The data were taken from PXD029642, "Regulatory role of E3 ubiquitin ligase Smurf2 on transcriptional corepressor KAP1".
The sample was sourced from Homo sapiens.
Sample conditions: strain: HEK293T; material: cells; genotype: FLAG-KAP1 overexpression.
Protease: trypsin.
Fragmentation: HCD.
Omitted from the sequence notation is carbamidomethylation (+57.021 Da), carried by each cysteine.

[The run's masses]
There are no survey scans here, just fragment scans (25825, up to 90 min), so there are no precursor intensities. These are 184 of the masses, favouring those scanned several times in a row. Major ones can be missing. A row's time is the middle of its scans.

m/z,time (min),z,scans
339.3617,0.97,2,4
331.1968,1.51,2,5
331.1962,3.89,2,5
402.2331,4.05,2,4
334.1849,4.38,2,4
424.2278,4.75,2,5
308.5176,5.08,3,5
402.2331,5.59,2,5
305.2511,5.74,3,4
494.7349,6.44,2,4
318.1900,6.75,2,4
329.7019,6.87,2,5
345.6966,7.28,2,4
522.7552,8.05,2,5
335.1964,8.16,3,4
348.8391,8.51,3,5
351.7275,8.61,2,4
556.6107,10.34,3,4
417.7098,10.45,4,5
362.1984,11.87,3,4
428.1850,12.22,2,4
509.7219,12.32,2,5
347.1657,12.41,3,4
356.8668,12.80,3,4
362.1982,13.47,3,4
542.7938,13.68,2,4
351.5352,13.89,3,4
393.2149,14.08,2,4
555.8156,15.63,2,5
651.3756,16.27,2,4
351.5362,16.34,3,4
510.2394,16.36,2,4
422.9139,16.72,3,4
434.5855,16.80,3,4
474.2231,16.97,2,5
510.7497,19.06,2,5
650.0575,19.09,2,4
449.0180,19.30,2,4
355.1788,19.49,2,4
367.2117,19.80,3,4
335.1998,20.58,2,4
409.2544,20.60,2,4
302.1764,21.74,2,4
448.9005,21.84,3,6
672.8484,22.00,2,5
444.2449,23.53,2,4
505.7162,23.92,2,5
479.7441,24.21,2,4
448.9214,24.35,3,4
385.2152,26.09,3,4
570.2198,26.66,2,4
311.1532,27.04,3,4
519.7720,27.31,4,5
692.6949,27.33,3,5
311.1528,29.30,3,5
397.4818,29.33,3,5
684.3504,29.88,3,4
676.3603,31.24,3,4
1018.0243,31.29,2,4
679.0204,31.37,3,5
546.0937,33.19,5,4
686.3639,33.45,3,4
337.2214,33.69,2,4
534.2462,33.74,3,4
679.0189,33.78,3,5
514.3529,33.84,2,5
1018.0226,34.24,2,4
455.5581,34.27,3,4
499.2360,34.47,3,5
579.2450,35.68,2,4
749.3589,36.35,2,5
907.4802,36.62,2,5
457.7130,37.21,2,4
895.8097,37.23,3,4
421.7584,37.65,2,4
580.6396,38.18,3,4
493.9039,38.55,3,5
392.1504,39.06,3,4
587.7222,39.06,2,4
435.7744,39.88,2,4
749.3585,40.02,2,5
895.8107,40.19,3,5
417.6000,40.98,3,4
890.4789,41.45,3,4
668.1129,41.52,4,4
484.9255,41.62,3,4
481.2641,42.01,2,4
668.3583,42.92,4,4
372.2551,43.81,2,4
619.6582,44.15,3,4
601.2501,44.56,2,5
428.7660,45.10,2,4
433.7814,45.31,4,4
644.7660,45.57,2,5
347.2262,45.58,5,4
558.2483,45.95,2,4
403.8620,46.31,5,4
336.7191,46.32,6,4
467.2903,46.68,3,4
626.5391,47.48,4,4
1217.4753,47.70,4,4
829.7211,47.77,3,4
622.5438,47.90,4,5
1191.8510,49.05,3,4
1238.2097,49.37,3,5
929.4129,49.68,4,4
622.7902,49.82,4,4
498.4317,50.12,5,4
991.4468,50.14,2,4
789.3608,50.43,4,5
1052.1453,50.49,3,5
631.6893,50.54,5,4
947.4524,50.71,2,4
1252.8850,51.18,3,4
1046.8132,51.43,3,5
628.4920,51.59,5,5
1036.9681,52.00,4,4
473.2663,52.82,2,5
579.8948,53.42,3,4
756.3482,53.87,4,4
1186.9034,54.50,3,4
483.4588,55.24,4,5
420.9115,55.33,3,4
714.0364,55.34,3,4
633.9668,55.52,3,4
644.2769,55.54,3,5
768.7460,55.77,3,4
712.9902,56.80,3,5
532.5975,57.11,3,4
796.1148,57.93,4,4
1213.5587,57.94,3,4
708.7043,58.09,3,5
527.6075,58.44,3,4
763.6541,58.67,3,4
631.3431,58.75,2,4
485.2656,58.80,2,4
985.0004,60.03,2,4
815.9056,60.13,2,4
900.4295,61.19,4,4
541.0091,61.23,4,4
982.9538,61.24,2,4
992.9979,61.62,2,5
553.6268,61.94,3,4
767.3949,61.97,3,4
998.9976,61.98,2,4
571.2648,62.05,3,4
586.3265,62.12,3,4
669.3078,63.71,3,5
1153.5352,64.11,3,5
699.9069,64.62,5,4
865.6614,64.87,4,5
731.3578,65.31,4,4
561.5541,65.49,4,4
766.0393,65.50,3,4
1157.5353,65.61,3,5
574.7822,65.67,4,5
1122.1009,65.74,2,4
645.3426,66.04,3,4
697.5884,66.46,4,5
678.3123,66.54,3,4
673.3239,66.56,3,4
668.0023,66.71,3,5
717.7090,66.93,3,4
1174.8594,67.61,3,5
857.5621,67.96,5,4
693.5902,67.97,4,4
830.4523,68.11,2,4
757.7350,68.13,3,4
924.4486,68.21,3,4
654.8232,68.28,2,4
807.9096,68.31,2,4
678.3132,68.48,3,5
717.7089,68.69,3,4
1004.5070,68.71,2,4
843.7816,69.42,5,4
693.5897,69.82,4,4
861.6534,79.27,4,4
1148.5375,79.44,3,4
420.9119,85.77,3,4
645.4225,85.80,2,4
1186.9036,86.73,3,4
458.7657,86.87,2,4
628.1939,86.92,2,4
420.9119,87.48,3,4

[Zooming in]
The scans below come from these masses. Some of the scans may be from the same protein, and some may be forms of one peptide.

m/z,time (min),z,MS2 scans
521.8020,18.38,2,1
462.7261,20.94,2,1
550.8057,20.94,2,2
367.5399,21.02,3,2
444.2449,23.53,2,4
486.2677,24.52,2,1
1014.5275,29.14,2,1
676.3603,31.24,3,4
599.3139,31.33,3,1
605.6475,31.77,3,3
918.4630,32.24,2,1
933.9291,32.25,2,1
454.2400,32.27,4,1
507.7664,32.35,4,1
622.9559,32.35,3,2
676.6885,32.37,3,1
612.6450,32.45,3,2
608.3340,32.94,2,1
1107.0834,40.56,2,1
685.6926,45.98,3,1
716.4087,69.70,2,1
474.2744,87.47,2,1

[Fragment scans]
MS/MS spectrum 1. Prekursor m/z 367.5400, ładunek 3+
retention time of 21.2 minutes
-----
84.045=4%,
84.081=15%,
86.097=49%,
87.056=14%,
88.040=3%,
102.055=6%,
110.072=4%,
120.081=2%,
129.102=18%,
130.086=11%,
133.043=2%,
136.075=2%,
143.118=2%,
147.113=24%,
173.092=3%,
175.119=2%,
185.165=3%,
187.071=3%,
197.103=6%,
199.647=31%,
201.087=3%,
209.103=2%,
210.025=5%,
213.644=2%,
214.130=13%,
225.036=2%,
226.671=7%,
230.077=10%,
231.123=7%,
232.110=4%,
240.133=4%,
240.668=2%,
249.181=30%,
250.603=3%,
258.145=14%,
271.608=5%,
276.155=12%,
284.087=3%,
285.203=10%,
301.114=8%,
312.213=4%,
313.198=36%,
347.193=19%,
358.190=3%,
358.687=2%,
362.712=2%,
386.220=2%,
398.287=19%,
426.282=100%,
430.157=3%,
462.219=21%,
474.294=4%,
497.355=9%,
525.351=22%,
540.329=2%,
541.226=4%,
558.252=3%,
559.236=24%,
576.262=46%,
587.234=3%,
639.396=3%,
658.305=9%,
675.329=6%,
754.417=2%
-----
Matches: {"GRVLVNDAQ(deam)K": 0.99}
From: Transcription intermediary factor 1-beta (TRIM28, Q13263)
Assignments:
  147.113 y1
  276.155 y2
  347.193 y3
  462.219 y4
  576.262 y5
  675.329 y6
  214.130 b2
  313.198 b3
  426.282 b4
  213.644 b4 2+
  525.351 b5
  639.396 b6
  754.417 b7
  129.102 y1-H2O
  130.086 y1-NH3
  258.145 y2-H2O
  558.252 y5-H2O
  559.236 y5-NH3
  658.305 y6-NH3
  197.103 b2-NH3
  285.203 a3
  398.287 a4
  497.355 a5
  173.092 internal-AQ(deam)-CO
  187.071 internal-DA
  201.087 internal-AQ(deam)
  230.077 internal-ND
  301.114 internal-NDA
  430.157 internal-NDAQ(deam)
  84.081 immonium K-NH3
  86.097 immonium L/I
  87.056 immonium N
  88.040 immonium D

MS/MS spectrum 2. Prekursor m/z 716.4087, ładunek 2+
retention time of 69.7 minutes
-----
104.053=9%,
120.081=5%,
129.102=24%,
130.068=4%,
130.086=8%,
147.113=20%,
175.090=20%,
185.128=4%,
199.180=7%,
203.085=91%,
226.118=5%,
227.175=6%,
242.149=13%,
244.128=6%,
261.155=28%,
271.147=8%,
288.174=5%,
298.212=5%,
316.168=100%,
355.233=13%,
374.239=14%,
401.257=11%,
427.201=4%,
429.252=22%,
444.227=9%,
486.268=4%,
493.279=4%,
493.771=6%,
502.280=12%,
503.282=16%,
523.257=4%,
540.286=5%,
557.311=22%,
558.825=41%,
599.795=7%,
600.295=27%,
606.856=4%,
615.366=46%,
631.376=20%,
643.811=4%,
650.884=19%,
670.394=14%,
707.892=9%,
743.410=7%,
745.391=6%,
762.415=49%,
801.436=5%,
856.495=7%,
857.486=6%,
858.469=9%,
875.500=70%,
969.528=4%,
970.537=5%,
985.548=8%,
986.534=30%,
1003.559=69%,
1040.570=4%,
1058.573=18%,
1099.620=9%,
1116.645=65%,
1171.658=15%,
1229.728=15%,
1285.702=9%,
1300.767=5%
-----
Matches: {"MAILQIMKELNK": 0.99}
From: Transcription intermediary factor 1-beta (TRIM28, Q13263)
Assignments:
  147.113 y1
  261.155 y2
  374.239 y3
  503.282 y4
  631.376 y5
  762.415 y6
  875.500 y7
  1003.559 y8
  502.280 y8 2+
  1116.645 y9
  558.825 y9 2+
  1229.728 y10
  615.366 y10 2+
  1300.767 y11
  650.884 y11 2+
  203.085 b2
  316.168 b3
  429.252 b4
  557.311 b5
  670.394 b6
  801.436 b7
  1058.573 b9
  1171.658 b10
  1285.702 b11
  129.102 y1-H2O
  130.086 y1-NH3
  244.128 y2-NH3
  745.391 y6-NH3
  857.486 y7-H2O
  858.469 y7-NH3
  985.548 y8-H2O
  986.534 y8-NH3
  493.279 y8-H2O 2+
  493.771 y8-NH3 2+
  1099.620 y9-NH3
  606.856 y10-NH3 2+
  540.286 b5-NH3
  1040.570 b9-H2O
  175.090 a2
  288.174 a3
  401.257 a4
  707.892 precursor-NH3 2+
  185.128 internal-AI
  199.180 internal-IL-CO
  227.175 internal-IL
  242.149 internal-LQ
  298.212 internal-AIL
  355.233 internal-ILQ
  104.053 immonium M

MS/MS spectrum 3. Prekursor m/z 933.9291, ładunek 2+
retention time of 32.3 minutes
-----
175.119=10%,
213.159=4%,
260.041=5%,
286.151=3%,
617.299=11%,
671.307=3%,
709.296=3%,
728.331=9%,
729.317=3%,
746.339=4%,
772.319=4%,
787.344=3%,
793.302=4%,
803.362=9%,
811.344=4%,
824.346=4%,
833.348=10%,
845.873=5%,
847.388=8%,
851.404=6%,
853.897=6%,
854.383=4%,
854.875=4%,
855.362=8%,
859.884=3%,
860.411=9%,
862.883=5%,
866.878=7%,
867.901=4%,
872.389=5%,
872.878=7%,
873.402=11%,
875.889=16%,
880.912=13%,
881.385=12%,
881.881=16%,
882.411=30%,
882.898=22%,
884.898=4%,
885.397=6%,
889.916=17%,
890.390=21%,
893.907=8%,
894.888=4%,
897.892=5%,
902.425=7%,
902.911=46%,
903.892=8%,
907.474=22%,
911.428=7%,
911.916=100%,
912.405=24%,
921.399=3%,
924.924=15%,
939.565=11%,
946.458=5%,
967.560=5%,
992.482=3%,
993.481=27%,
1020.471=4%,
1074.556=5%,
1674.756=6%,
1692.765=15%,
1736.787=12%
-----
Matches: {"VLVNDAQKVTEGQQER plus an iron(III) ion in place of three protons (+52.911 Da), site not determined": 0.40}
From: Transcription intermediary factor 1-beta (TRIM28, Q13263), if the peptide is right
Assignments:
  175.119 y1
  617.299 y5
  746.339 y6
  847.388 y7
  946.458 y8
  1074.556 y9
  213.159 b2
  793.302 b7
  921.399 b8
  1020.471 b9
  286.151 y2-H2O
  728.331 y6-H2O
  729.317 y6-NH3
  875.889 y15-NH3 2+
  924.924 precursor-H2O 2+

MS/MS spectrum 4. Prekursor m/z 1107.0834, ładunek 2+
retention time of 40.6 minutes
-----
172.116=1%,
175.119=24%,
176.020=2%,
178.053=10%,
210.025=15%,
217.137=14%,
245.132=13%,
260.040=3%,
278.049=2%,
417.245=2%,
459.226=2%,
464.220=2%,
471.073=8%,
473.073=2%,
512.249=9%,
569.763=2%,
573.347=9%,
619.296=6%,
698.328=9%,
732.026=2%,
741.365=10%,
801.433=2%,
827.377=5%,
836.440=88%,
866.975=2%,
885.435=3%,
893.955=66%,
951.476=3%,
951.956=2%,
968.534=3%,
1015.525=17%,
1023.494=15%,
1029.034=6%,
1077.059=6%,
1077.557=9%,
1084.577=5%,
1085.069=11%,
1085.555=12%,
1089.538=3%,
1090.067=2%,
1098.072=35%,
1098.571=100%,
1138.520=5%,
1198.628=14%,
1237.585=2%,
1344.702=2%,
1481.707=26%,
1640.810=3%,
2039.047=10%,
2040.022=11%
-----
Matches: {"VLVN(deam)DAQKVTEGQQERLER": 0.99}
From: Transcription intermediary factor 1-beta (TRIM28, Q13263)
Assignments:
  175.119 y1
  417.245 y3
  573.347 y4
  1015.525 y8
  836.440 y14 2+
  893.955 y15 2+
  951.476 y16 2+
  968.534 b9
  1198.628 b11
  1640.810 b15
  2039.047 b18
  885.435 y15-NH3 2+
  1098.072 precursor-H2O 2+
  1098.571 precursor-NH3 2+

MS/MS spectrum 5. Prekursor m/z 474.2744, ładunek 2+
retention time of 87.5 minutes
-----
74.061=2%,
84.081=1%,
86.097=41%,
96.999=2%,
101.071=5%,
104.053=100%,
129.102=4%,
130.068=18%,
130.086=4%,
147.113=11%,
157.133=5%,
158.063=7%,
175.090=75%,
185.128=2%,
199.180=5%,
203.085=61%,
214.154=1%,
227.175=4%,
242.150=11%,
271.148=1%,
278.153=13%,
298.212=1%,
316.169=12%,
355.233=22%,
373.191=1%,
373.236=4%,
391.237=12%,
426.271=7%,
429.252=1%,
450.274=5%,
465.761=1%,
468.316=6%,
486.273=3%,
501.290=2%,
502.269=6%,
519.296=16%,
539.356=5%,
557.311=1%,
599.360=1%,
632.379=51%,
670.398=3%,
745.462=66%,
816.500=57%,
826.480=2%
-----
Against scan 2, the neutral mass is about 484.27 Da lighter. Shared peaks include scan 2's b2, b3, b4, b5, b6 and y1. Moved by the same mass: that scan's y6 to 278.153 (y2 here), y7 to 391.237 (y3 here), y8 to 519.296 (y4 here), y9 to 632.379 (y5 here), y10 to 745.462 (y6 here).
Matches: {"MAILQIMK": 0.99}
From: Transcription intermediary factor 1-beta (TRIM28, Q13263)
Assignments:
  147.113 y1
  278.153 y2
  391.237 y3
  519.296 y4
  632.379 y5
  745.462 y6
  373.236 y6 2+
  816.500 y7
  203.085 b2
  316.169 b3
  429.252 b4
  557.311 b5
  670.398 b6
  129.102 y1-H2O
  130.086 y1-NH3
  502.269 y4-NH3
  175.090 a2
  465.761 precursor-NH3 2+
  157.133 internal-AI-CO
  185.128 internal-AI
  199.180 internal-IL-CO
  214.154 internal-LQ-CO
  227.175 internal-IL
  242.150 internal-LQ
  298.212 internal-AIL
  355.233 internal-ILQ
  373.191 internal-QIM
  426.271 internal-AILQ
  468.316 internal-ILQI
  486.273 internal-LQIM
  84.081 immonium K-NH3
  86.097 immonium L/I
  101.071 immonium Q
  104.053 immonium M

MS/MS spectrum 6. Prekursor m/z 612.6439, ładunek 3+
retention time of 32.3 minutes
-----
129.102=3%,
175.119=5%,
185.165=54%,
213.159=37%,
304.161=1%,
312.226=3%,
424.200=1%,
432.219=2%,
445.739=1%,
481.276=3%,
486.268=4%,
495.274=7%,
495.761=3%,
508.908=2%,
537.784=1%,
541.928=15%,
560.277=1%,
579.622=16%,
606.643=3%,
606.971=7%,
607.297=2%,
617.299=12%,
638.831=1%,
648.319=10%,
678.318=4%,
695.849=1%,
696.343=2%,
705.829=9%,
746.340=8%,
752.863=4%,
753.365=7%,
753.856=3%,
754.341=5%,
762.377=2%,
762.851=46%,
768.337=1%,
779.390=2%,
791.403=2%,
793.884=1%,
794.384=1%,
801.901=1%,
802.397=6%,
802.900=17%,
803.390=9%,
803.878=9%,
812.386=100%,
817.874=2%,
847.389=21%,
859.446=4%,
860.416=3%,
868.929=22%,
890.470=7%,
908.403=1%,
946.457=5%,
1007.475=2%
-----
Matches: {"VLVNDAQKVTEGQQER + a sodium ion in place of a proton (+21.982 Da) (site open)": 0.90}
From: Transcription intermediary factor 1-beta (TRIM28, Q13263)
Assignments:
  175.119 y1
  304.161 y2
  432.219 y3
  560.277 y4
  617.299 y5
  746.340 y6
  847.389 y7
  424.200 y7 2+
  946.457 y8
  537.784 y9 2+
  705.829 y12 2+
  762.851 y13 2+
  508.908 y13 3+
  812.386 y14 2+
  541.928 y14 3+
  868.929 y15 2+
  579.622 y15 3+
  213.159 b2
  312.226 b3
  762.377 b7
  890.470 b8
  445.739 b8 2+
  495.274 b9 2+
  638.831 b12 2+
  753.856 y13-H2O 2+
  754.341 y13-NH3 2+
  803.390 y14-H2O 2+
  803.878 y14-NH3 2+
  860.416 y15-NH3 2+
  486.268 b9-H2O 2+
  185.165 a2
  606.643 precursor-H2O 3+
  606.971 precursor-NH3 3+

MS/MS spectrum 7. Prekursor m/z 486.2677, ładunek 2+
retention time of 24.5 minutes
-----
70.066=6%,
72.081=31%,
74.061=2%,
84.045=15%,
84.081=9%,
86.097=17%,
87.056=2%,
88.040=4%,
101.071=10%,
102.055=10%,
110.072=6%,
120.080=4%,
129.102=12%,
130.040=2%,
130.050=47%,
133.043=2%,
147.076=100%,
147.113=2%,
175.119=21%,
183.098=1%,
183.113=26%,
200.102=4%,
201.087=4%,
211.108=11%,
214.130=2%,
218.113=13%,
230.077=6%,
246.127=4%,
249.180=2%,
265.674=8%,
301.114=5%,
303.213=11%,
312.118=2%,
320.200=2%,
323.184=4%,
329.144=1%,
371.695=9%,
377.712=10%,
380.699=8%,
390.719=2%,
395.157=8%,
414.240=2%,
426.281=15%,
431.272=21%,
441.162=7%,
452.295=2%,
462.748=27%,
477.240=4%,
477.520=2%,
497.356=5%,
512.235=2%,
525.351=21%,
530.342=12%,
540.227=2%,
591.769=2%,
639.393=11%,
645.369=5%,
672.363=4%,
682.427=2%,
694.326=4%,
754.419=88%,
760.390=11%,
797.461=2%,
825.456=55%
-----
Against scan 1, the neutral mass is about 129.08 Da lighter. Shared peaks include scan 1's b2, b4, b5, b6 and b7. Shifted by that mass: scan 1's y2 to 147.076 (y1 here), y3 to 218.113 (y2 here).
Matches: {"GRVLVNDAQ": 0.99}
From: Transcription intermediary factor 1-beta (TRIM28, Q13263)
Assignments:
  147.076 y1
  218.113 y2
  214.130 b2
  426.281 b4
  525.351 b5
  639.393 b6
  320.200 b6 2+
  754.419 b7
  377.712 b7 2+
  825.456 b8
  130.050 y1-NH3
  200.102 y2-H2O
  201.087 y2-NH3
  497.356 a5
  797.461 a8
  230.077 internal-ND
  301.114 internal-NDA
  329.144 internal-VND
  72.081 immonium V
  84.045 immonium Q-NH3
  86.097 immonium L/I
  87.056 immonium N
  88.040 immonium D
  101.071 immonium Q

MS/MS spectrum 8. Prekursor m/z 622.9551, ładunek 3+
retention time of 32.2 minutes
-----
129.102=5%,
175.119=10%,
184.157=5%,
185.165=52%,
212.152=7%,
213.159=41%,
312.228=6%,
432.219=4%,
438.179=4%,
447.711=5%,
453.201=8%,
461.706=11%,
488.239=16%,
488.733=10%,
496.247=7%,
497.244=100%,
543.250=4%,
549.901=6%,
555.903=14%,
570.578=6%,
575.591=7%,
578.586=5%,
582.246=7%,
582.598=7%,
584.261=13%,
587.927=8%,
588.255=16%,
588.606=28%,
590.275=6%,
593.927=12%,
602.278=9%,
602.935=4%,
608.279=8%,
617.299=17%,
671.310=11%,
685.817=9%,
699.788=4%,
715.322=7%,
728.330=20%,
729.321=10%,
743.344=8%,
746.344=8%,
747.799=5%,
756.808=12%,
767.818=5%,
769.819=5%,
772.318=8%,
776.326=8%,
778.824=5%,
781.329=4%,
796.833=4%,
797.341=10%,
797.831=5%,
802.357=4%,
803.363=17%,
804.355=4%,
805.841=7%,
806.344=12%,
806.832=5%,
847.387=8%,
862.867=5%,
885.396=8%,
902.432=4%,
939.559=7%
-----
Matches: {"VLVNDAQKVTEGQQER plus an iron(III) ion in place of three protons (+52.911 Da), site not determined": 0.40}
From: Transcription intermediary factor 1-beta (TRIM28, Q13263), if the peptide is right
Assignments:
  175.119 y1
  432.219 y3
  617.299 y5
  746.344 y6
  847.387 y7
  213.159 b2
  312.228 b3
  543.250 y4-NH3
  728.330 y6-H2O
  729.321 y6-NH3
  185.165 a2

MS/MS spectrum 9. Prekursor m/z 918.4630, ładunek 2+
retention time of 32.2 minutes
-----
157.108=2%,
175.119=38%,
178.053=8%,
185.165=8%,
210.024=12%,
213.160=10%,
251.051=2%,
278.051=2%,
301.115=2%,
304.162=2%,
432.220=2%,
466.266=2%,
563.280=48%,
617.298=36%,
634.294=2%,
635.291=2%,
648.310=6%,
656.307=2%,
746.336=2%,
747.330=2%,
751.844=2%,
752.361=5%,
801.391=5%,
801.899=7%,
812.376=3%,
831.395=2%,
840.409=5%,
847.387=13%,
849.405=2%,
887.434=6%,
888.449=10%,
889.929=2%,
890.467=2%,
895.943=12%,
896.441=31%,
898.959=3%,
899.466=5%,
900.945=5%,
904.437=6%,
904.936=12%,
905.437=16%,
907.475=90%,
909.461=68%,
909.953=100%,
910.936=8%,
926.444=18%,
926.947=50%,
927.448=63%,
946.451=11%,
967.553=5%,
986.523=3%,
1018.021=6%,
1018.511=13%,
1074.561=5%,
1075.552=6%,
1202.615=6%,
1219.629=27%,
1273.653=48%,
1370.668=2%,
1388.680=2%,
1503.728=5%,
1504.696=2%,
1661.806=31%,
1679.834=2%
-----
The same neutral mass as scan 6, at another charge and at about the same time. Recurring here: that scan's y1, y2, y3, y5, y6, y7, y8 and y14 2+.
Matches: {"VLVNDAQKVTEGQQER with a sodium ion in place of a proton (+21.982 Da); the site is not settled": 0.90}
From: Transcription intermediary factor 1-beta (TRIM28, Q13263)
Assignments:
  175.119 y1
  304.162 y2
  432.220 y3
  617.298 y5
  746.336 y6
  847.387 y7
  946.451 y8
  1074.561 y9
  1202.615 y10
  1273.653 y11
  812.376 y14 2+
  213.160 b2
  563.280 b5
  890.467 b8
  1219.629 b11
  1661.806 b15
  831.395 b15 2+
  157.108 y1-H2O
  185.165 a2
  909.461 precursor-H2O 2+
  909.953 precursor-NH3 2+

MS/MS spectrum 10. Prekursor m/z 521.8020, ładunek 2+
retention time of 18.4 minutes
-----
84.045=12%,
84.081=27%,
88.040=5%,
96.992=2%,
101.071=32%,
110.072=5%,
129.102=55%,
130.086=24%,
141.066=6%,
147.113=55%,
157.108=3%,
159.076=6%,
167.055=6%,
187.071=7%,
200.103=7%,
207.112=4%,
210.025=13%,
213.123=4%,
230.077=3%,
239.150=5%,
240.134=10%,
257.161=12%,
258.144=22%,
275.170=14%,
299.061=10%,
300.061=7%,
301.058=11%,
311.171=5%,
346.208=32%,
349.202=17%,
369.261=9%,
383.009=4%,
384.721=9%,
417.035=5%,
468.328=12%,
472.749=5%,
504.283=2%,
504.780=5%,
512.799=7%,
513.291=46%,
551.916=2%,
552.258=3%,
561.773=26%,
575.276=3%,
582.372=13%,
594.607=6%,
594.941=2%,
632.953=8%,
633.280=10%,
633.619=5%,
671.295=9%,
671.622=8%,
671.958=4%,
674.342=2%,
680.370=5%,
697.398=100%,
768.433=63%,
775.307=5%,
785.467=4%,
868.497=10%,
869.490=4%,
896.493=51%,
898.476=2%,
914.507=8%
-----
Matches: {"RVLVNDAQK": 0.99}
From: Transcription intermediary factor 1-beta (TRIM28, Q13263)
Assignments:
  147.113 y1
  275.170 y2
  346.208 y3
  575.276 y5
  674.342 y6
  369.261 b3
  468.328 b4
  582.372 b5
  697.398 b6
  349.202 b6 2+
  768.433 b7
  384.721 b7 2+
  896.493 b8
  129.102 y1-H2O
  130.086 y1-NH3
  257.161 y2-H2O
  258.144 y2-NH3
  239.150 b2-NH3
  680.370 b6-NH3
  868.497 a8
  512.799 precursor-H2O 2+
  513.291 precursor-NH3 2+
  159.076 internal-DA-CO
  187.071 internal-DA
  200.103 internal-AQ
  230.077 internal-ND
  84.045 immonium Q-NH3
  84.081 immonium K-NH3
  88.040 immonium D
  101.071 immonium Q

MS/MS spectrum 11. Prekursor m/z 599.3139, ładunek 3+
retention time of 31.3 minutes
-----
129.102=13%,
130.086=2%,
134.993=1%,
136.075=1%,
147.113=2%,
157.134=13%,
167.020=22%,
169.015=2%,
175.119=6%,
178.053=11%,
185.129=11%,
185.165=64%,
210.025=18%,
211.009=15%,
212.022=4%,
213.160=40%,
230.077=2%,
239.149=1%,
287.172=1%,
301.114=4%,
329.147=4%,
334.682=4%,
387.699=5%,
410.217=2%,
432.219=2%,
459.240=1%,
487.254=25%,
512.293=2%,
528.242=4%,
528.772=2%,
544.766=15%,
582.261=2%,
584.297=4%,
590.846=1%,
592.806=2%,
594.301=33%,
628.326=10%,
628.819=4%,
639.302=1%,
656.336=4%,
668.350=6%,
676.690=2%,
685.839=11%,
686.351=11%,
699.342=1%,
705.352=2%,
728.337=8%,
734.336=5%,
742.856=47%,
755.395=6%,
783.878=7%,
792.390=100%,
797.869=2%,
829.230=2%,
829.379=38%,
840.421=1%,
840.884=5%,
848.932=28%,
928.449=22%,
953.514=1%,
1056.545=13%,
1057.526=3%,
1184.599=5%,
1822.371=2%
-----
Matches: {"VLVNDAQKVTE(-h2o)GQQER": 0.40, "VLVNDAQKVTEGQQE(-h2o)R": 0.20, "VLVNDAQKVT(-h2o)EGQQER": 0.10}
These differ only in where the modification sits.
From: Transcription intermediary factor 1-beta (TRIM28, Q13263), if the peptide is right
Assignments, taking the likeliest candidate:
  175.119 y1
  432.219 y3
  728.337 y6
  829.379 y7
  928.449 y8
  1056.545 y9
  528.772 y9 2+
  1184.599 y10
  592.806 y10 2+
  628.326 y11 2+
  685.839 y12 2+
  742.856 y13 2+
  792.390 y14 2+
  848.932 y15 2+
  213.160 b2
  584.297 y10-NH3 2+
  734.336 y13-NH3 2+
  783.878 y14-NH3 2+
  840.421 y15-NH3 2+
  185.165 a2
  230.077 internal-ND
  301.114 internal-NDA
  329.147 internal-VND

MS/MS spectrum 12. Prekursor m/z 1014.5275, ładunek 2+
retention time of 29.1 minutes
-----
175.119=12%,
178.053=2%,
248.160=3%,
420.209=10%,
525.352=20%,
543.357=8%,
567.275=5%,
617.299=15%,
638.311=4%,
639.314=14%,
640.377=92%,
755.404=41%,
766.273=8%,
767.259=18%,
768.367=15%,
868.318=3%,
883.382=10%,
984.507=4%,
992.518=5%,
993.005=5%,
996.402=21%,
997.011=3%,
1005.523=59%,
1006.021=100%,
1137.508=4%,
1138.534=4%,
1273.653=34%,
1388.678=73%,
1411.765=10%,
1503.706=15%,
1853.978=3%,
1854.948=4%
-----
Relative to scan 9, the neutral mass is about 192.13 Da heavier. The peaks in common include that scan's y1, y5 and y11. Moved by the same mass: scan 9's b5 to 755.404 (b7 here), b11 to 1411.765 (b13 here).
Matches: {"GRVLVN(deam)DAQKVTEGQQER": 0.90}
From: Transcription intermediary factor 1-beta (TRIM28, Q13263)
Assignments:
  175.119 y1
  617.299 y5
  1273.653 y11
  1388.678 y12
  1503.706 y13
  525.352 b5
  640.377 b6
  755.404 b7
  1411.765 b13
  1005.523 precursor-H2O 2+
  1006.021 precursor-NH3 2+

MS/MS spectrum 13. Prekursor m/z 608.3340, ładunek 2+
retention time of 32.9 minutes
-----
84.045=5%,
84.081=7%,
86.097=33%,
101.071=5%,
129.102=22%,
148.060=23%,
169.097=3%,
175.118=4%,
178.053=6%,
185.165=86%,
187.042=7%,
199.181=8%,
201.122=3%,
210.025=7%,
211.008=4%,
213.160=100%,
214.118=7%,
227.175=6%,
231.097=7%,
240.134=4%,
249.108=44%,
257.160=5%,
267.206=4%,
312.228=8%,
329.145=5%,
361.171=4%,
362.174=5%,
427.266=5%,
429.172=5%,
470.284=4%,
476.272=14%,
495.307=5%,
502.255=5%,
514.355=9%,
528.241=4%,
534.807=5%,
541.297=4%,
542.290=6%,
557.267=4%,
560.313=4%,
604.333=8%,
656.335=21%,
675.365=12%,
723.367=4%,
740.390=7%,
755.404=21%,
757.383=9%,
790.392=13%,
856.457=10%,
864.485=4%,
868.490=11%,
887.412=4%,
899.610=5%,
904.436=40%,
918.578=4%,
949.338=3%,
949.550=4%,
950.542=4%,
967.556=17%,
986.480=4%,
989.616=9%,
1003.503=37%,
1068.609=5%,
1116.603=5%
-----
Relative to scan 6, this peptide measures about 620.26 Da lighter. Recurring here: scan 6's b2 and b3. Shifted by that mass, divided by the ion's charge: scan 6's y14 2+ to 502.255 (y9 2+ here).
Matches: {"VLVNDAQKVTE": 0.99}
From: Transcription intermediary factor 1-beta (TRIM28, Q13263)
Assignments:
  148.060 y1
  249.108 y2
  476.272 y4
  604.333 y5
  675.365 y6
  790.392 y7
  904.436 y8
  1003.503 y9
  502.255 y9 2+
  213.160 b2
  312.228 b3
  541.297 b5
  740.390 b7
  868.490 b8
  967.556 b9
  1068.609 b10
  534.807 b10 2+
  231.097 y2-H2O
  887.412 y8-NH3
  986.480 y9-NH3
  723.367 b7-NH3
  949.550 b9-H2O
  185.165 a2
  201.122 internal-VT
  214.118 internal-VN
  257.160 internal-QK
  329.145 internal-VND
  427.266 internal-AQKV
  429.172 internal-NDAQ
  84.045 immonium E-H2O
  84.081 immonium K-NH3
  86.097 immonium L/I
  101.071 immonium Q

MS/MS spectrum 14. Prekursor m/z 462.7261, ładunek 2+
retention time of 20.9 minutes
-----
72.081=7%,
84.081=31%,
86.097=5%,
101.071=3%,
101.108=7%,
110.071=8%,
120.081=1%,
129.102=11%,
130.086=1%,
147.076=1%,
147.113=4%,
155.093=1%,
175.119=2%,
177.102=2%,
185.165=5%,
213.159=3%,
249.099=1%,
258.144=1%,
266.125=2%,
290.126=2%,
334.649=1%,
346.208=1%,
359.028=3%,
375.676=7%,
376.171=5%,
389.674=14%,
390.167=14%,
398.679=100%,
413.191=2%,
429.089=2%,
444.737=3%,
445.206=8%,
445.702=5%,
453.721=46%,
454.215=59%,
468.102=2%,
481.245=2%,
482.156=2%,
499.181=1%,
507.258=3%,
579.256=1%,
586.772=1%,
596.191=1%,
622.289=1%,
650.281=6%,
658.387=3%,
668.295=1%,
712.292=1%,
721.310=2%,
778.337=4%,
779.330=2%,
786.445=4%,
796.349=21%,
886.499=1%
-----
Against scan 10, this peptide measures about 118.15 Da lighter. The peaks in common include that scan's y1 and y3. Moved by the same mass: that scan's b7 to 650.281 (b6 here), b8 to 778.337 (b7 here).
Matches: {"VLVNDAQK and a calcium ion in place of two protons (+37.947 Da), position not fixed by the fragments": 0.75}
From: Transcription intermediary factor 1-beta (TRIM28, Q13263), if the peptide is right
Assignments:
  147.113 y1
  346.208 y3
  499.181 y4
  712.292 y6
  413.191 y7 2+
  213.159 b2
  650.281 b6
  778.337 b7
  129.102 y1-H2O
  130.086 y1-NH3
  258.144 y2-NH3
  482.156 y4-NH3
  185.165 a2
  622.289 a6
  453.721 precursor-H2O 2+
  454.215 precursor-NH3 2+
  72.081 immonium V
  84.081 immonium K-NH3
  86.097 immonium L/I
  101.071 immonium Q
  101.108 immonium K

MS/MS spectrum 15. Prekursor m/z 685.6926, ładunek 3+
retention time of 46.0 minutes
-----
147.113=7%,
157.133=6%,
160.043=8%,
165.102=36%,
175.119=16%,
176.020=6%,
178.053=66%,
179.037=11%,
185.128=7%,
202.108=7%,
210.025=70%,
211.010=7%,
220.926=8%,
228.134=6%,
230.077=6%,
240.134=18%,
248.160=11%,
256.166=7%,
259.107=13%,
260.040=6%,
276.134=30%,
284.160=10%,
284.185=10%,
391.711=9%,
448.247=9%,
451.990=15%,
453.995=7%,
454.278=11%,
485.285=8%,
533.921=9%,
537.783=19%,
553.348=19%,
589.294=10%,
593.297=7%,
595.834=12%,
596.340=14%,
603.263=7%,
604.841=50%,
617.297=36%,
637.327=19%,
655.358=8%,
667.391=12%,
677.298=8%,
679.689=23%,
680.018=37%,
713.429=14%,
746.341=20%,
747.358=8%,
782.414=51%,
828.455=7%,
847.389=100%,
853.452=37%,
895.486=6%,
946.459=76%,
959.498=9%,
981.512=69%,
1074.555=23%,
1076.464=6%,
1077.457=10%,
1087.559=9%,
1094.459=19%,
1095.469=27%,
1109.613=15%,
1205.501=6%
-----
Matches: {"(fo)-GRVLVNDAQKVTEGQQER": 0.25}
From: Transcription intermediary factor 1-beta (TRIM28, Q13263), if the peptide is right
Assignments:
  175.119 y1
  617.297 y5
  746.341 y6
  847.389 y7
  946.459 y8
  1074.555 y9
  537.783 y9 2+
  637.327 y11 2+
  454.278 b4
  553.348 b5
  667.391 b6
  782.414 b7
  391.711 b7 2+
  853.452 b8
  981.512 b9
  1109.613 b10
  604.841 b11 2+
  655.358 b12 2+
  593.297 y10-NH3 2+
  595.834 b11-H2O 2+
  679.689 precursor-H2O 3+
  680.018 precursor-NH3 3+
  230.077 internal-ND
  596.340 b11-H2O 2+ isotope

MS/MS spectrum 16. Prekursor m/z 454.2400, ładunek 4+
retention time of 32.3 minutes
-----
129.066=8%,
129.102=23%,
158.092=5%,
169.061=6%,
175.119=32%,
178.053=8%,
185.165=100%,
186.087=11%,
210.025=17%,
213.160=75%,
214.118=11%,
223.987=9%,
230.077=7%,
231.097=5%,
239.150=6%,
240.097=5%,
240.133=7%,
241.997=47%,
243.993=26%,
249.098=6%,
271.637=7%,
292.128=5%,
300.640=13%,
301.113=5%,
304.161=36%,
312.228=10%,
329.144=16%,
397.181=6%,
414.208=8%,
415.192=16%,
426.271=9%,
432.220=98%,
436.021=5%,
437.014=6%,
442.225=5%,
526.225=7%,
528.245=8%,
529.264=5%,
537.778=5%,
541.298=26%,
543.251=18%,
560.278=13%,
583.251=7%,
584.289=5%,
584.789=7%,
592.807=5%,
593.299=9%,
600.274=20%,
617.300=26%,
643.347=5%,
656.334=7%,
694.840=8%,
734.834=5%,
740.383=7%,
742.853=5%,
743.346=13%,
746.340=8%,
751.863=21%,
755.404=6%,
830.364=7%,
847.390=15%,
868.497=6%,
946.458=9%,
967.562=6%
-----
Compared with scan 6, this peptide measures about 21.98 Da lighter. The peaks in common include scan 6's y2, y3, y4, y5, y6, y7, y8 and y9 2+. Shifted by that mass, divided by the ion's charge: scan 6's y12 2+ to 694.840, y13 2+ to 751.863.
Matches: {"VLVNDAQKVTEGQQER": 0.99}
From: Transcription intermediary factor 1-beta (TRIM28, Q13263)
Assignments:
  175.119 y1
  304.161 y2
  432.220 y3
  560.278 y4
  617.300 y5
  746.340 y6
  847.390 y7
  946.458 y8
  537.778 y9 2+
  694.840 y12 2+
  751.863 y13 2+
  213.160 b2
  312.228 b3
  426.271 b4
  541.298 b5
  967.562 b9
  158.092 y1-NH3
  414.208 y3-H2O
  415.192 y3-NH3
  543.251 y4-NH3
  271.637 y4-H2O 2+
  600.274 y5-NH3
  300.640 y5-NH3 2+
  830.364 y7-NH3
  529.264 y9-NH3 2+
  592.807 y10-H2O 2+
  593.299 y10-NH3 2+
  742.853 y13-H2O 2+
  743.346 y13-NH3 2+
  185.165 a2
  186.087 internal-GQ
  214.118 internal-VN
  230.077 internal-ND
  231.097 internal-TE
  301.113 internal-NDA
  329.144 internal-VND

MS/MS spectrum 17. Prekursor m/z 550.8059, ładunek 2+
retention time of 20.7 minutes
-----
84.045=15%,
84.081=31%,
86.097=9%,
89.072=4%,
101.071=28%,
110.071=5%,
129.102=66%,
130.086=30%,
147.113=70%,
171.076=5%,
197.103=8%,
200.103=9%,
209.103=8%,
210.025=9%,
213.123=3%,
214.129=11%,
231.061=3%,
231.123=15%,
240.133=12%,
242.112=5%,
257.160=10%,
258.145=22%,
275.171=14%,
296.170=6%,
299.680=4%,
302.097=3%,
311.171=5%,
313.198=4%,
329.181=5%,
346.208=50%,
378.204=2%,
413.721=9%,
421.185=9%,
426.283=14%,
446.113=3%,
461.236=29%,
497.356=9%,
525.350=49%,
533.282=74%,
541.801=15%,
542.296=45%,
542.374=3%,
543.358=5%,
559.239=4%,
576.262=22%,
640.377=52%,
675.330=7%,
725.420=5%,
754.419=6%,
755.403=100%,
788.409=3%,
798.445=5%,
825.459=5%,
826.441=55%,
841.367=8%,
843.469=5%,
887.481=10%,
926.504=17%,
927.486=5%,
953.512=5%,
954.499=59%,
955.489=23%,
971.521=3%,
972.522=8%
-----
Same neutral mass as scan 1, at another charge. A modification may sit on another residue here, which would move the fragments between the two sites. Recurring here: that scan's b2, b3, b4, b5, y1, y5 and y6.
Matches: {"GRVLVN(deam)DAQK": 0.99}
From: Transcription intermediary factor 1-beta (TRIM28, Q13263)
Assignments:
  147.113 y1
  275.171 y2
  346.208 y3
  461.236 y4
  576.262 y5
  675.330 y6
  788.409 y7
  887.481 y8
  214.129 b2
  313.198 b3
  426.283 b4
  525.350 b5
  640.377 b6
  755.403 b7
  378.204 b7 2+
  826.441 b8
  413.721 b8 2+
  954.499 b9
  129.102 y1-H2O
  130.086 y1-NH3
  257.160 y2-H2O
  258.145 y2-NH3
  329.181 y3-NH3
  559.239 y5-NH3
  197.103 b2-NH3
  296.170 b3-NH3
  497.356 a5
  798.445 a8
  926.504 a9
  541.801 precursor-H2O 2+
  542.296 precursor-NH3 2+
  200.103 internal-AQ
  231.061 internal-N(deam)D
  302.097 internal-N(deam)DA
  84.045 immonium Q-NH3
  84.081 immonium K-NH3
  86.097 immonium L/I
  101.071 immonium Q

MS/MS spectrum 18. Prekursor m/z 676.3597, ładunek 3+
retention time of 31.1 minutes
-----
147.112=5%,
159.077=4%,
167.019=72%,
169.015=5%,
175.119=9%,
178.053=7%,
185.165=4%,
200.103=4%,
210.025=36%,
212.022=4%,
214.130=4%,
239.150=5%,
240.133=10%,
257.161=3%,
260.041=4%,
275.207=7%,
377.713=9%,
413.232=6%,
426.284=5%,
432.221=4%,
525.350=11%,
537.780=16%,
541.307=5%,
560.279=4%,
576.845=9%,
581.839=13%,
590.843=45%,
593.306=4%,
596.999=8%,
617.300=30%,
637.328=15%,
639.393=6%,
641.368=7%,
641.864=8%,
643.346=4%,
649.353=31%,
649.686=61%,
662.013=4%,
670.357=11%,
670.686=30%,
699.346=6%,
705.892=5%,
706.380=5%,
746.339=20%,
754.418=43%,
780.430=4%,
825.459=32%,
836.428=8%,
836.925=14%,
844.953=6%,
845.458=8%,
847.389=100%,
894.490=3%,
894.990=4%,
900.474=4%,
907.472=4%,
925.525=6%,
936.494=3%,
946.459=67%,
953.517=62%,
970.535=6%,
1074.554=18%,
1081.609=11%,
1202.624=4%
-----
Against scan 12, this peptide measures about 0.98 Da lighter. Recurring here: that scan's b5, y1 and y5. Moved by the same mass: that scan's b6 to 639.393, b7 to 754.418.
Matches: {"GRVLVNDAQKVTEGQQER": 0.99}
From: Transcription intermediary factor 1-beta (TRIM28, Q13263)
Assignments:
  175.119 y1
  432.221 y3
  560.279 y4
  617.300 y5
  746.339 y6
  847.389 y7
  946.459 y8
  1074.554 y9
  537.780 y9 2+
  637.328 y11 2+
  907.472 y16 2+
  214.130 b2
  426.284 b4
  525.350 b5
  639.393 b6
  754.418 b7
  377.713 b7 2+
  825.459 b8
  413.232 b8 2+
  953.517 b9
  1081.609 b10
  541.307 b10 2+
  590.843 b11 2+
  641.368 b12 2+
  705.892 b13 2+
  936.494 b9-NH3
  581.839 b11-H2O 2+
  925.525 a9
  670.357 precursor-H2O 3+
  670.686 precursor-NH3 3+
  200.103 internal-AQ
  257.161 internal-QK
  641.864 b12 2+ isotope

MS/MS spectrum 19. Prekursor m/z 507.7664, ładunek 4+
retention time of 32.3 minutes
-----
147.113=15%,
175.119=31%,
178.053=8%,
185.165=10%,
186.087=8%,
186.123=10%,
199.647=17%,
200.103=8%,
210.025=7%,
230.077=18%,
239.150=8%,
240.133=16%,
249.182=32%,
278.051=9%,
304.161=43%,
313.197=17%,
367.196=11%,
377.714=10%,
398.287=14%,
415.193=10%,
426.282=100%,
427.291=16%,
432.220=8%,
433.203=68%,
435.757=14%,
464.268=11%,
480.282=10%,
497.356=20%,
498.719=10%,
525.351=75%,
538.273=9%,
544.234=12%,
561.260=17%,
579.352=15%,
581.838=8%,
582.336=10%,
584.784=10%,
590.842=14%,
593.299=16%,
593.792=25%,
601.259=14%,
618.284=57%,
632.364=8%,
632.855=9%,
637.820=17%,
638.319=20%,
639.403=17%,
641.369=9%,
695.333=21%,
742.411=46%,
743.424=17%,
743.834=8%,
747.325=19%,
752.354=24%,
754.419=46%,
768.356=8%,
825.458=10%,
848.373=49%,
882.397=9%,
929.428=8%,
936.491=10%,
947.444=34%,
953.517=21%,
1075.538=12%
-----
Relative to scan 18, the neutral mass is about 0.98 Da heavier. Shared peaks include scan 18's b5, b7, b7 2+, b8, b9, b11 2+, b12 2+ and y1. Shifted by that mass: scan 18's y3 to 433.203, y4 to 561.260, y5 to 618.284, y6 to 747.325, y7 to 848.373.
Matches: {"GRVLVNDAQKVTEGQQ(deam)ER": 0.80, "GRVLVNDAQKVTEGQ(deam)QER": 0.15}
These differ only in where the modification sits.
From: Transcription intermediary factor 1-beta (TRIM28, Q13263)
Assignments, taking the likeliest candidate:
  175.119 y1
  304.161 y2
  433.203 y3
  561.260 y4
  618.284 y5
  747.325 y6
  848.373 y7
  947.444 y8
  1075.538 y9
  538.273 y9 2+
  637.820 y11 2+
  695.333 y12 2+
  752.354 y13 2+
  313.197 b3
  426.282 b4
  525.351 b5
  754.419 b7
  377.714 b7 2+
  825.458 b8
  953.517 b9
  590.842 b11 2+
  641.369 b12 2+
  415.193 y3-H2O
  544.234 y4-NH3
  601.259 y5-NH3
  929.428 y8-H2O
  593.299 y10-H2O 2+
  593.792 y10-NH3 2+
  936.491 b9-NH3
  581.838 b11-H2O 2+
  582.336 b11-NH3 2+
  632.364 b12-H2O 2+
  632.855 b12-NH3 2+
  398.287 a4
  497.356 a5
  186.087 internal-GQ
  200.103 internal-AQ
  230.077 internal-ND
  638.319 y11 2+ isotope

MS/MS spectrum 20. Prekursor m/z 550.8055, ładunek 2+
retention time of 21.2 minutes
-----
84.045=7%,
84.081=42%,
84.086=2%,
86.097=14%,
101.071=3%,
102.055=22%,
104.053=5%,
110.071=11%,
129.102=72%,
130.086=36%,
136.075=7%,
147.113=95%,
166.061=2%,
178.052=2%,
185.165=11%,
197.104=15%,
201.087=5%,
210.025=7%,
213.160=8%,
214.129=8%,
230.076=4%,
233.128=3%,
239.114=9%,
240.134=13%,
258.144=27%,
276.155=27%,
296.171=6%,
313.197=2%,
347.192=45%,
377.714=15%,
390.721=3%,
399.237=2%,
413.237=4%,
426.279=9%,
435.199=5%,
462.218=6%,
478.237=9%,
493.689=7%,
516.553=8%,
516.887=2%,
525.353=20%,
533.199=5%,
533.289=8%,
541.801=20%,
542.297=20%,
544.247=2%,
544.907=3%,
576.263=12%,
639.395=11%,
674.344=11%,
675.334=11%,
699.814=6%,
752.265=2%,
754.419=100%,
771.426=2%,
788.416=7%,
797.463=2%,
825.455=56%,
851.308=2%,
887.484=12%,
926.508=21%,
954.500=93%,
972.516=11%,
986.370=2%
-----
The same precursor as scan 17. A modification may sit on another residue here, which would move the fragments between the two sites. Shared peaks include scan 17's b4, b5, b9, y1, y5, y6, y7 and y8.
Matches: {"GRVLVNDAQ(deam)K": 0.99}
From: Transcription intermediary factor 1-beta (TRIM28, Q13263)
Assignments:
  147.113 y1
  276.155 y2
  347.192 y3
  462.218 y4
  576.263 y5
  675.334 y6
  788.416 y7
  887.484 y8
  214.129 b2
  313.197 b3
  426.279 b4
  525.353 b5
  639.395 b6
  754.419 b7
  377.714 b7 2+
  825.455 b8
  413.237 b8 2+
  954.500 b9
  129.102 y1-H2O
  130.086 y1-NH3
  258.144 y2-H2O
  197.104 b2-NH3
  296.171 b3-NH3
  797.463 a8
  926.508 a9
  541.801 precursor-H2O 2+
  542.297 precursor-NH3 2+
  185.165 internal-VL-CO
  201.087 internal-AQ(deam)
  213.160 internal-VL
  230.076 internal-ND
  84.081 immonium K-NH3
  86.097 immonium L/I

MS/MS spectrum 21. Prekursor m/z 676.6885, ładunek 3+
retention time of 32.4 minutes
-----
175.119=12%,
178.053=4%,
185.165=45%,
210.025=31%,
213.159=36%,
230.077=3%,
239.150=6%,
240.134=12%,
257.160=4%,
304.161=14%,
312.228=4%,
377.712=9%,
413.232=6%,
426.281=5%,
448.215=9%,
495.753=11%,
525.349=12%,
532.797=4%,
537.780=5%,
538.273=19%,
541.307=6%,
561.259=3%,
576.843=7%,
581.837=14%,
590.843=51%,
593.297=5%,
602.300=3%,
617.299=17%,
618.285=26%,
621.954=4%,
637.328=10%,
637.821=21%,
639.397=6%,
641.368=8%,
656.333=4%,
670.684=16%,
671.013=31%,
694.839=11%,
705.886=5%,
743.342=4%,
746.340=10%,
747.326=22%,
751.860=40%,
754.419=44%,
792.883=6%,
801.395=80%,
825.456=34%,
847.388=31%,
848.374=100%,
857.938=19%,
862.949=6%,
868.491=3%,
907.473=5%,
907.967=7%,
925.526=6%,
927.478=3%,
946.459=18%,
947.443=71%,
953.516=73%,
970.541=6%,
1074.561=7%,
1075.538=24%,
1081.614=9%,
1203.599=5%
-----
Compared with scan 18, the neutral mass is about 0.99 Da heavier. The peaks in common include that scan's b8 2+, b9, b10, b10 2+, b11 2+, b12 2+, b13 2+ and y1. Moved by the same mass: that scan's y4 to 561.259, y5 to 618.285, y6 to 747.326, y7 to 848.374, y8 to 947.443.
Matches: {"GRVLVNDAQKVTEGQQ(deam)ER": 0.60, "GRVLVNDAQKVTEGQ(deam)QER": 0.25, "GRVLVNDAQKVTEGQQER selected as M+1": 0.15}
From: Transcription intermediary factor 1-beta (TRIM28, Q13263)
Assignments, taking the likeliest candidate:
  175.119 y1
  304.161 y2
  561.259 y4
  618.285 y5
  747.326 y6
  848.374 y7
  947.443 y8
  1075.538 y9
  538.273 y9 2+
  1203.599 y10
  602.300 y10 2+
  637.821 y11 2+
  907.967 y16 2+
  426.281 b4
  525.349 b5
  639.397 b6
  754.419 b7
  377.712 b7 2+
  825.456 b8
  413.232 b8 2+
  953.516 b9
  1081.614 b10
  541.307 b10 2+
  590.843 b11 2+
  641.368 b12 2+
  705.886 b13 2+
  862.949 b16 2+
  927.478 b17 2+
  593.297 y10-H2O 2+
  743.342 y13-H2O 2+
  792.883 y14-H2O 2+
  532.797 b10-NH3 2+
  581.837 b11-H2O 2+
  925.526 a9
  670.684 precursor-H2O 3+
  671.013 precursor-NH3 3+
  185.165 internal-VL-CO
  213.159 internal-VL
  230.077 internal-ND
  257.160 internal-QK
  312.228 internal-VLV

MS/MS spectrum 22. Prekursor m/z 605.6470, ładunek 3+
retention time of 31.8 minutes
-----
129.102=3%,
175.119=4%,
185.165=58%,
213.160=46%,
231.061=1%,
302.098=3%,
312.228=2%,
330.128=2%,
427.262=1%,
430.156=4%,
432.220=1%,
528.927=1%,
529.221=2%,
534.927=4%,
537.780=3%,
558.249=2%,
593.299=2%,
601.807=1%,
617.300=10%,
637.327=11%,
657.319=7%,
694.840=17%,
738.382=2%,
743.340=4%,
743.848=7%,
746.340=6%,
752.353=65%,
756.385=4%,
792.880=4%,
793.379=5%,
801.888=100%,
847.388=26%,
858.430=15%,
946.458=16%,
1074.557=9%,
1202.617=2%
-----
Compared with scan 16, this peptide measures about 0.99 Da heavier. The peaks in common include scan 16's y1, y3, y5, y6, y7, y8, y9 2+ and y12 2+. Moved by the same mass, divided by the ion's charge: that scan's y13 2+ to 752.353.
Matches: {"VLVN(deam)DAQKVTEGQQER": 0.99}
From: Transcription intermediary factor 1-beta (TRIM28, Q13263)
Assignments:
  175.119 y1
  432.220 y3
  617.300 y5
  746.340 y6
  847.388 y7
  946.458 y8
  1074.557 y9
  537.780 y9 2+
  1202.617 y10
  601.807 y10 2+
  637.327 y11 2+
  694.840 y12 2+
  752.353 y13 2+
  801.888 y14 2+
  534.927 y14 3+
  858.430 y15 2+
  213.160 b2
  312.228 b3
  756.385 b14 2+
  593.299 y10-NH3 2+
  743.848 y13-NH3 2+
  792.880 y14-H2O 2+
  793.379 y14-NH3 2+
  185.165 a2
  231.061 internal-N(deam)D
  302.098 internal-N(deam)DA
  330.128 internal-VN(deam)D
  427.262 internal-AQKV
  430.156 internal-N(deam)DAQ

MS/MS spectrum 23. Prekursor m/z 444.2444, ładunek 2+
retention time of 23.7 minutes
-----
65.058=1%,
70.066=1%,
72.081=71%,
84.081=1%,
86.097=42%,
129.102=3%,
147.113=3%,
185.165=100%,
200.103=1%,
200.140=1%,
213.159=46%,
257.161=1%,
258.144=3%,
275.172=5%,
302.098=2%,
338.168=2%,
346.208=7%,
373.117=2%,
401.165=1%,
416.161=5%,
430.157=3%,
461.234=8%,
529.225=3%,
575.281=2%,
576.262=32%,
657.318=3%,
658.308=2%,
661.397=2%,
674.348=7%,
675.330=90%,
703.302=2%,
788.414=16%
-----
Against scan 20, this peptide measures about 213.12 Da lighter. Recurring here: that scan's y1, y5, y6 and y7. Moved by the same mass: that scan's b4 to 213.159 (b2 here).
Matches: {"VLVN(deam)DAQK": 0.99}
From: Transcription intermediary factor 1-beta (TRIM28, Q13263)
Assignments:
  147.113 y1
  275.172 y2
  346.208 y3
  461.234 y4
  576.262 y5
  675.330 y6
  338.168 y6 2+
  788.414 y7
  213.159 b2
  129.102 y1-H2O
  257.161 y2-H2O
  258.144 y2-NH3
  657.318 y6-H2O
  658.308 y6-NH3
  185.165 a2
  200.103 internal-AQ
  302.098 internal-N(deam)DA
  401.165 internal-VN(deam)DA
  430.157 internal-N(deam)DAQ
  72.081 immonium V
  84.081 immonium K-NH3
  86.097 immonium L/I

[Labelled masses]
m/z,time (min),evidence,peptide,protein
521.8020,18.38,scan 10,RVLVNDAQK,TRIM28
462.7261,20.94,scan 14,"VLVNDAQK plus a calcium ion in place of two protons (+37.947 Da), site not determined (uncertain)","TRIM28, if the peptide is right"
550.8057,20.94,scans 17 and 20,GRVLVNDAQ(deam)K,TRIM28
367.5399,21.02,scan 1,GRVLVNDAQ(deam)K,TRIM28
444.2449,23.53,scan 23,VLVN(deam)DAQK,TRIM28
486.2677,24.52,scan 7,GRVLVNDAQ,TRIM28
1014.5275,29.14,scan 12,GRVLVN(deam)DAQKVTEGQQER,TRIM28
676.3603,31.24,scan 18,GRVLVNDAQKVTEGQQER,TRIM28
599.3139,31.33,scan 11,VLVNDAQKVTE(-h2o)GQQER (only a guess),"TRIM28, if the peptide is right"
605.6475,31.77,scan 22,VLVN(deam)DAQKVTEGQQER,TRIM28
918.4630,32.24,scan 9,VLVNDAQKVTEGQQER with a sodium ion in place of a proton (+21.982 Da) (unlocalised),TRIM28
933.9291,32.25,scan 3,VLVNDAQKVTEGQQER with an iron(III) ion in place of three protons (+52.911 Da) (unlocalised) (only a guess),"TRIM28, if the peptide is right"
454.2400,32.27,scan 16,VLVNDAQKVTEGQQER,TRIM28
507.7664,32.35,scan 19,GRVLVNDAQKVTEGQQ(deam)ER (site uncertain),TRIM28
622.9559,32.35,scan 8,VLVNDAQKVTEGQQER with an iron(III) ion in place of three protons (+52.911 Da) (unlocalised) (only a guess),"TRIM28, if the peptide is right"
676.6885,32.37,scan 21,GRVLVNDAQKVTEGQQ(deam)ER (modification uncertain),TRIM28
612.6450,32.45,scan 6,"VLVNDAQKVTEGQQER plus a sodium ion in place of a proton (+21.982 Da), site not determined",TRIM28
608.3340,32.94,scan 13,VLVNDAQKVTE,TRIM28
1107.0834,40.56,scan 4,VLVN(deam)DAQKVTEGQQERLER,TRIM28
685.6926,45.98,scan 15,(fo)-GRVLVNDAQKVTEGQQER (only a guess),"TRIM28, if the peptide is right"
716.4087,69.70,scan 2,MAILQIMKELNK,TRIM28
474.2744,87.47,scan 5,MAILQIMK,TRIM28

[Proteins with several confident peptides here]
- Scans 1, 2, 4, 5, 6, 7, 9, 10, 12, 13, 16, 17, 18, 19, 20, 21, 22 and 23: 10 peptides of Transcription intermediary factor 1-beta (TRIM28, Q13263). These scans cover residues 297-308 and 310-330 of its 835 residues. Scans 3, 8, 11, 14 and 15 may belong here too.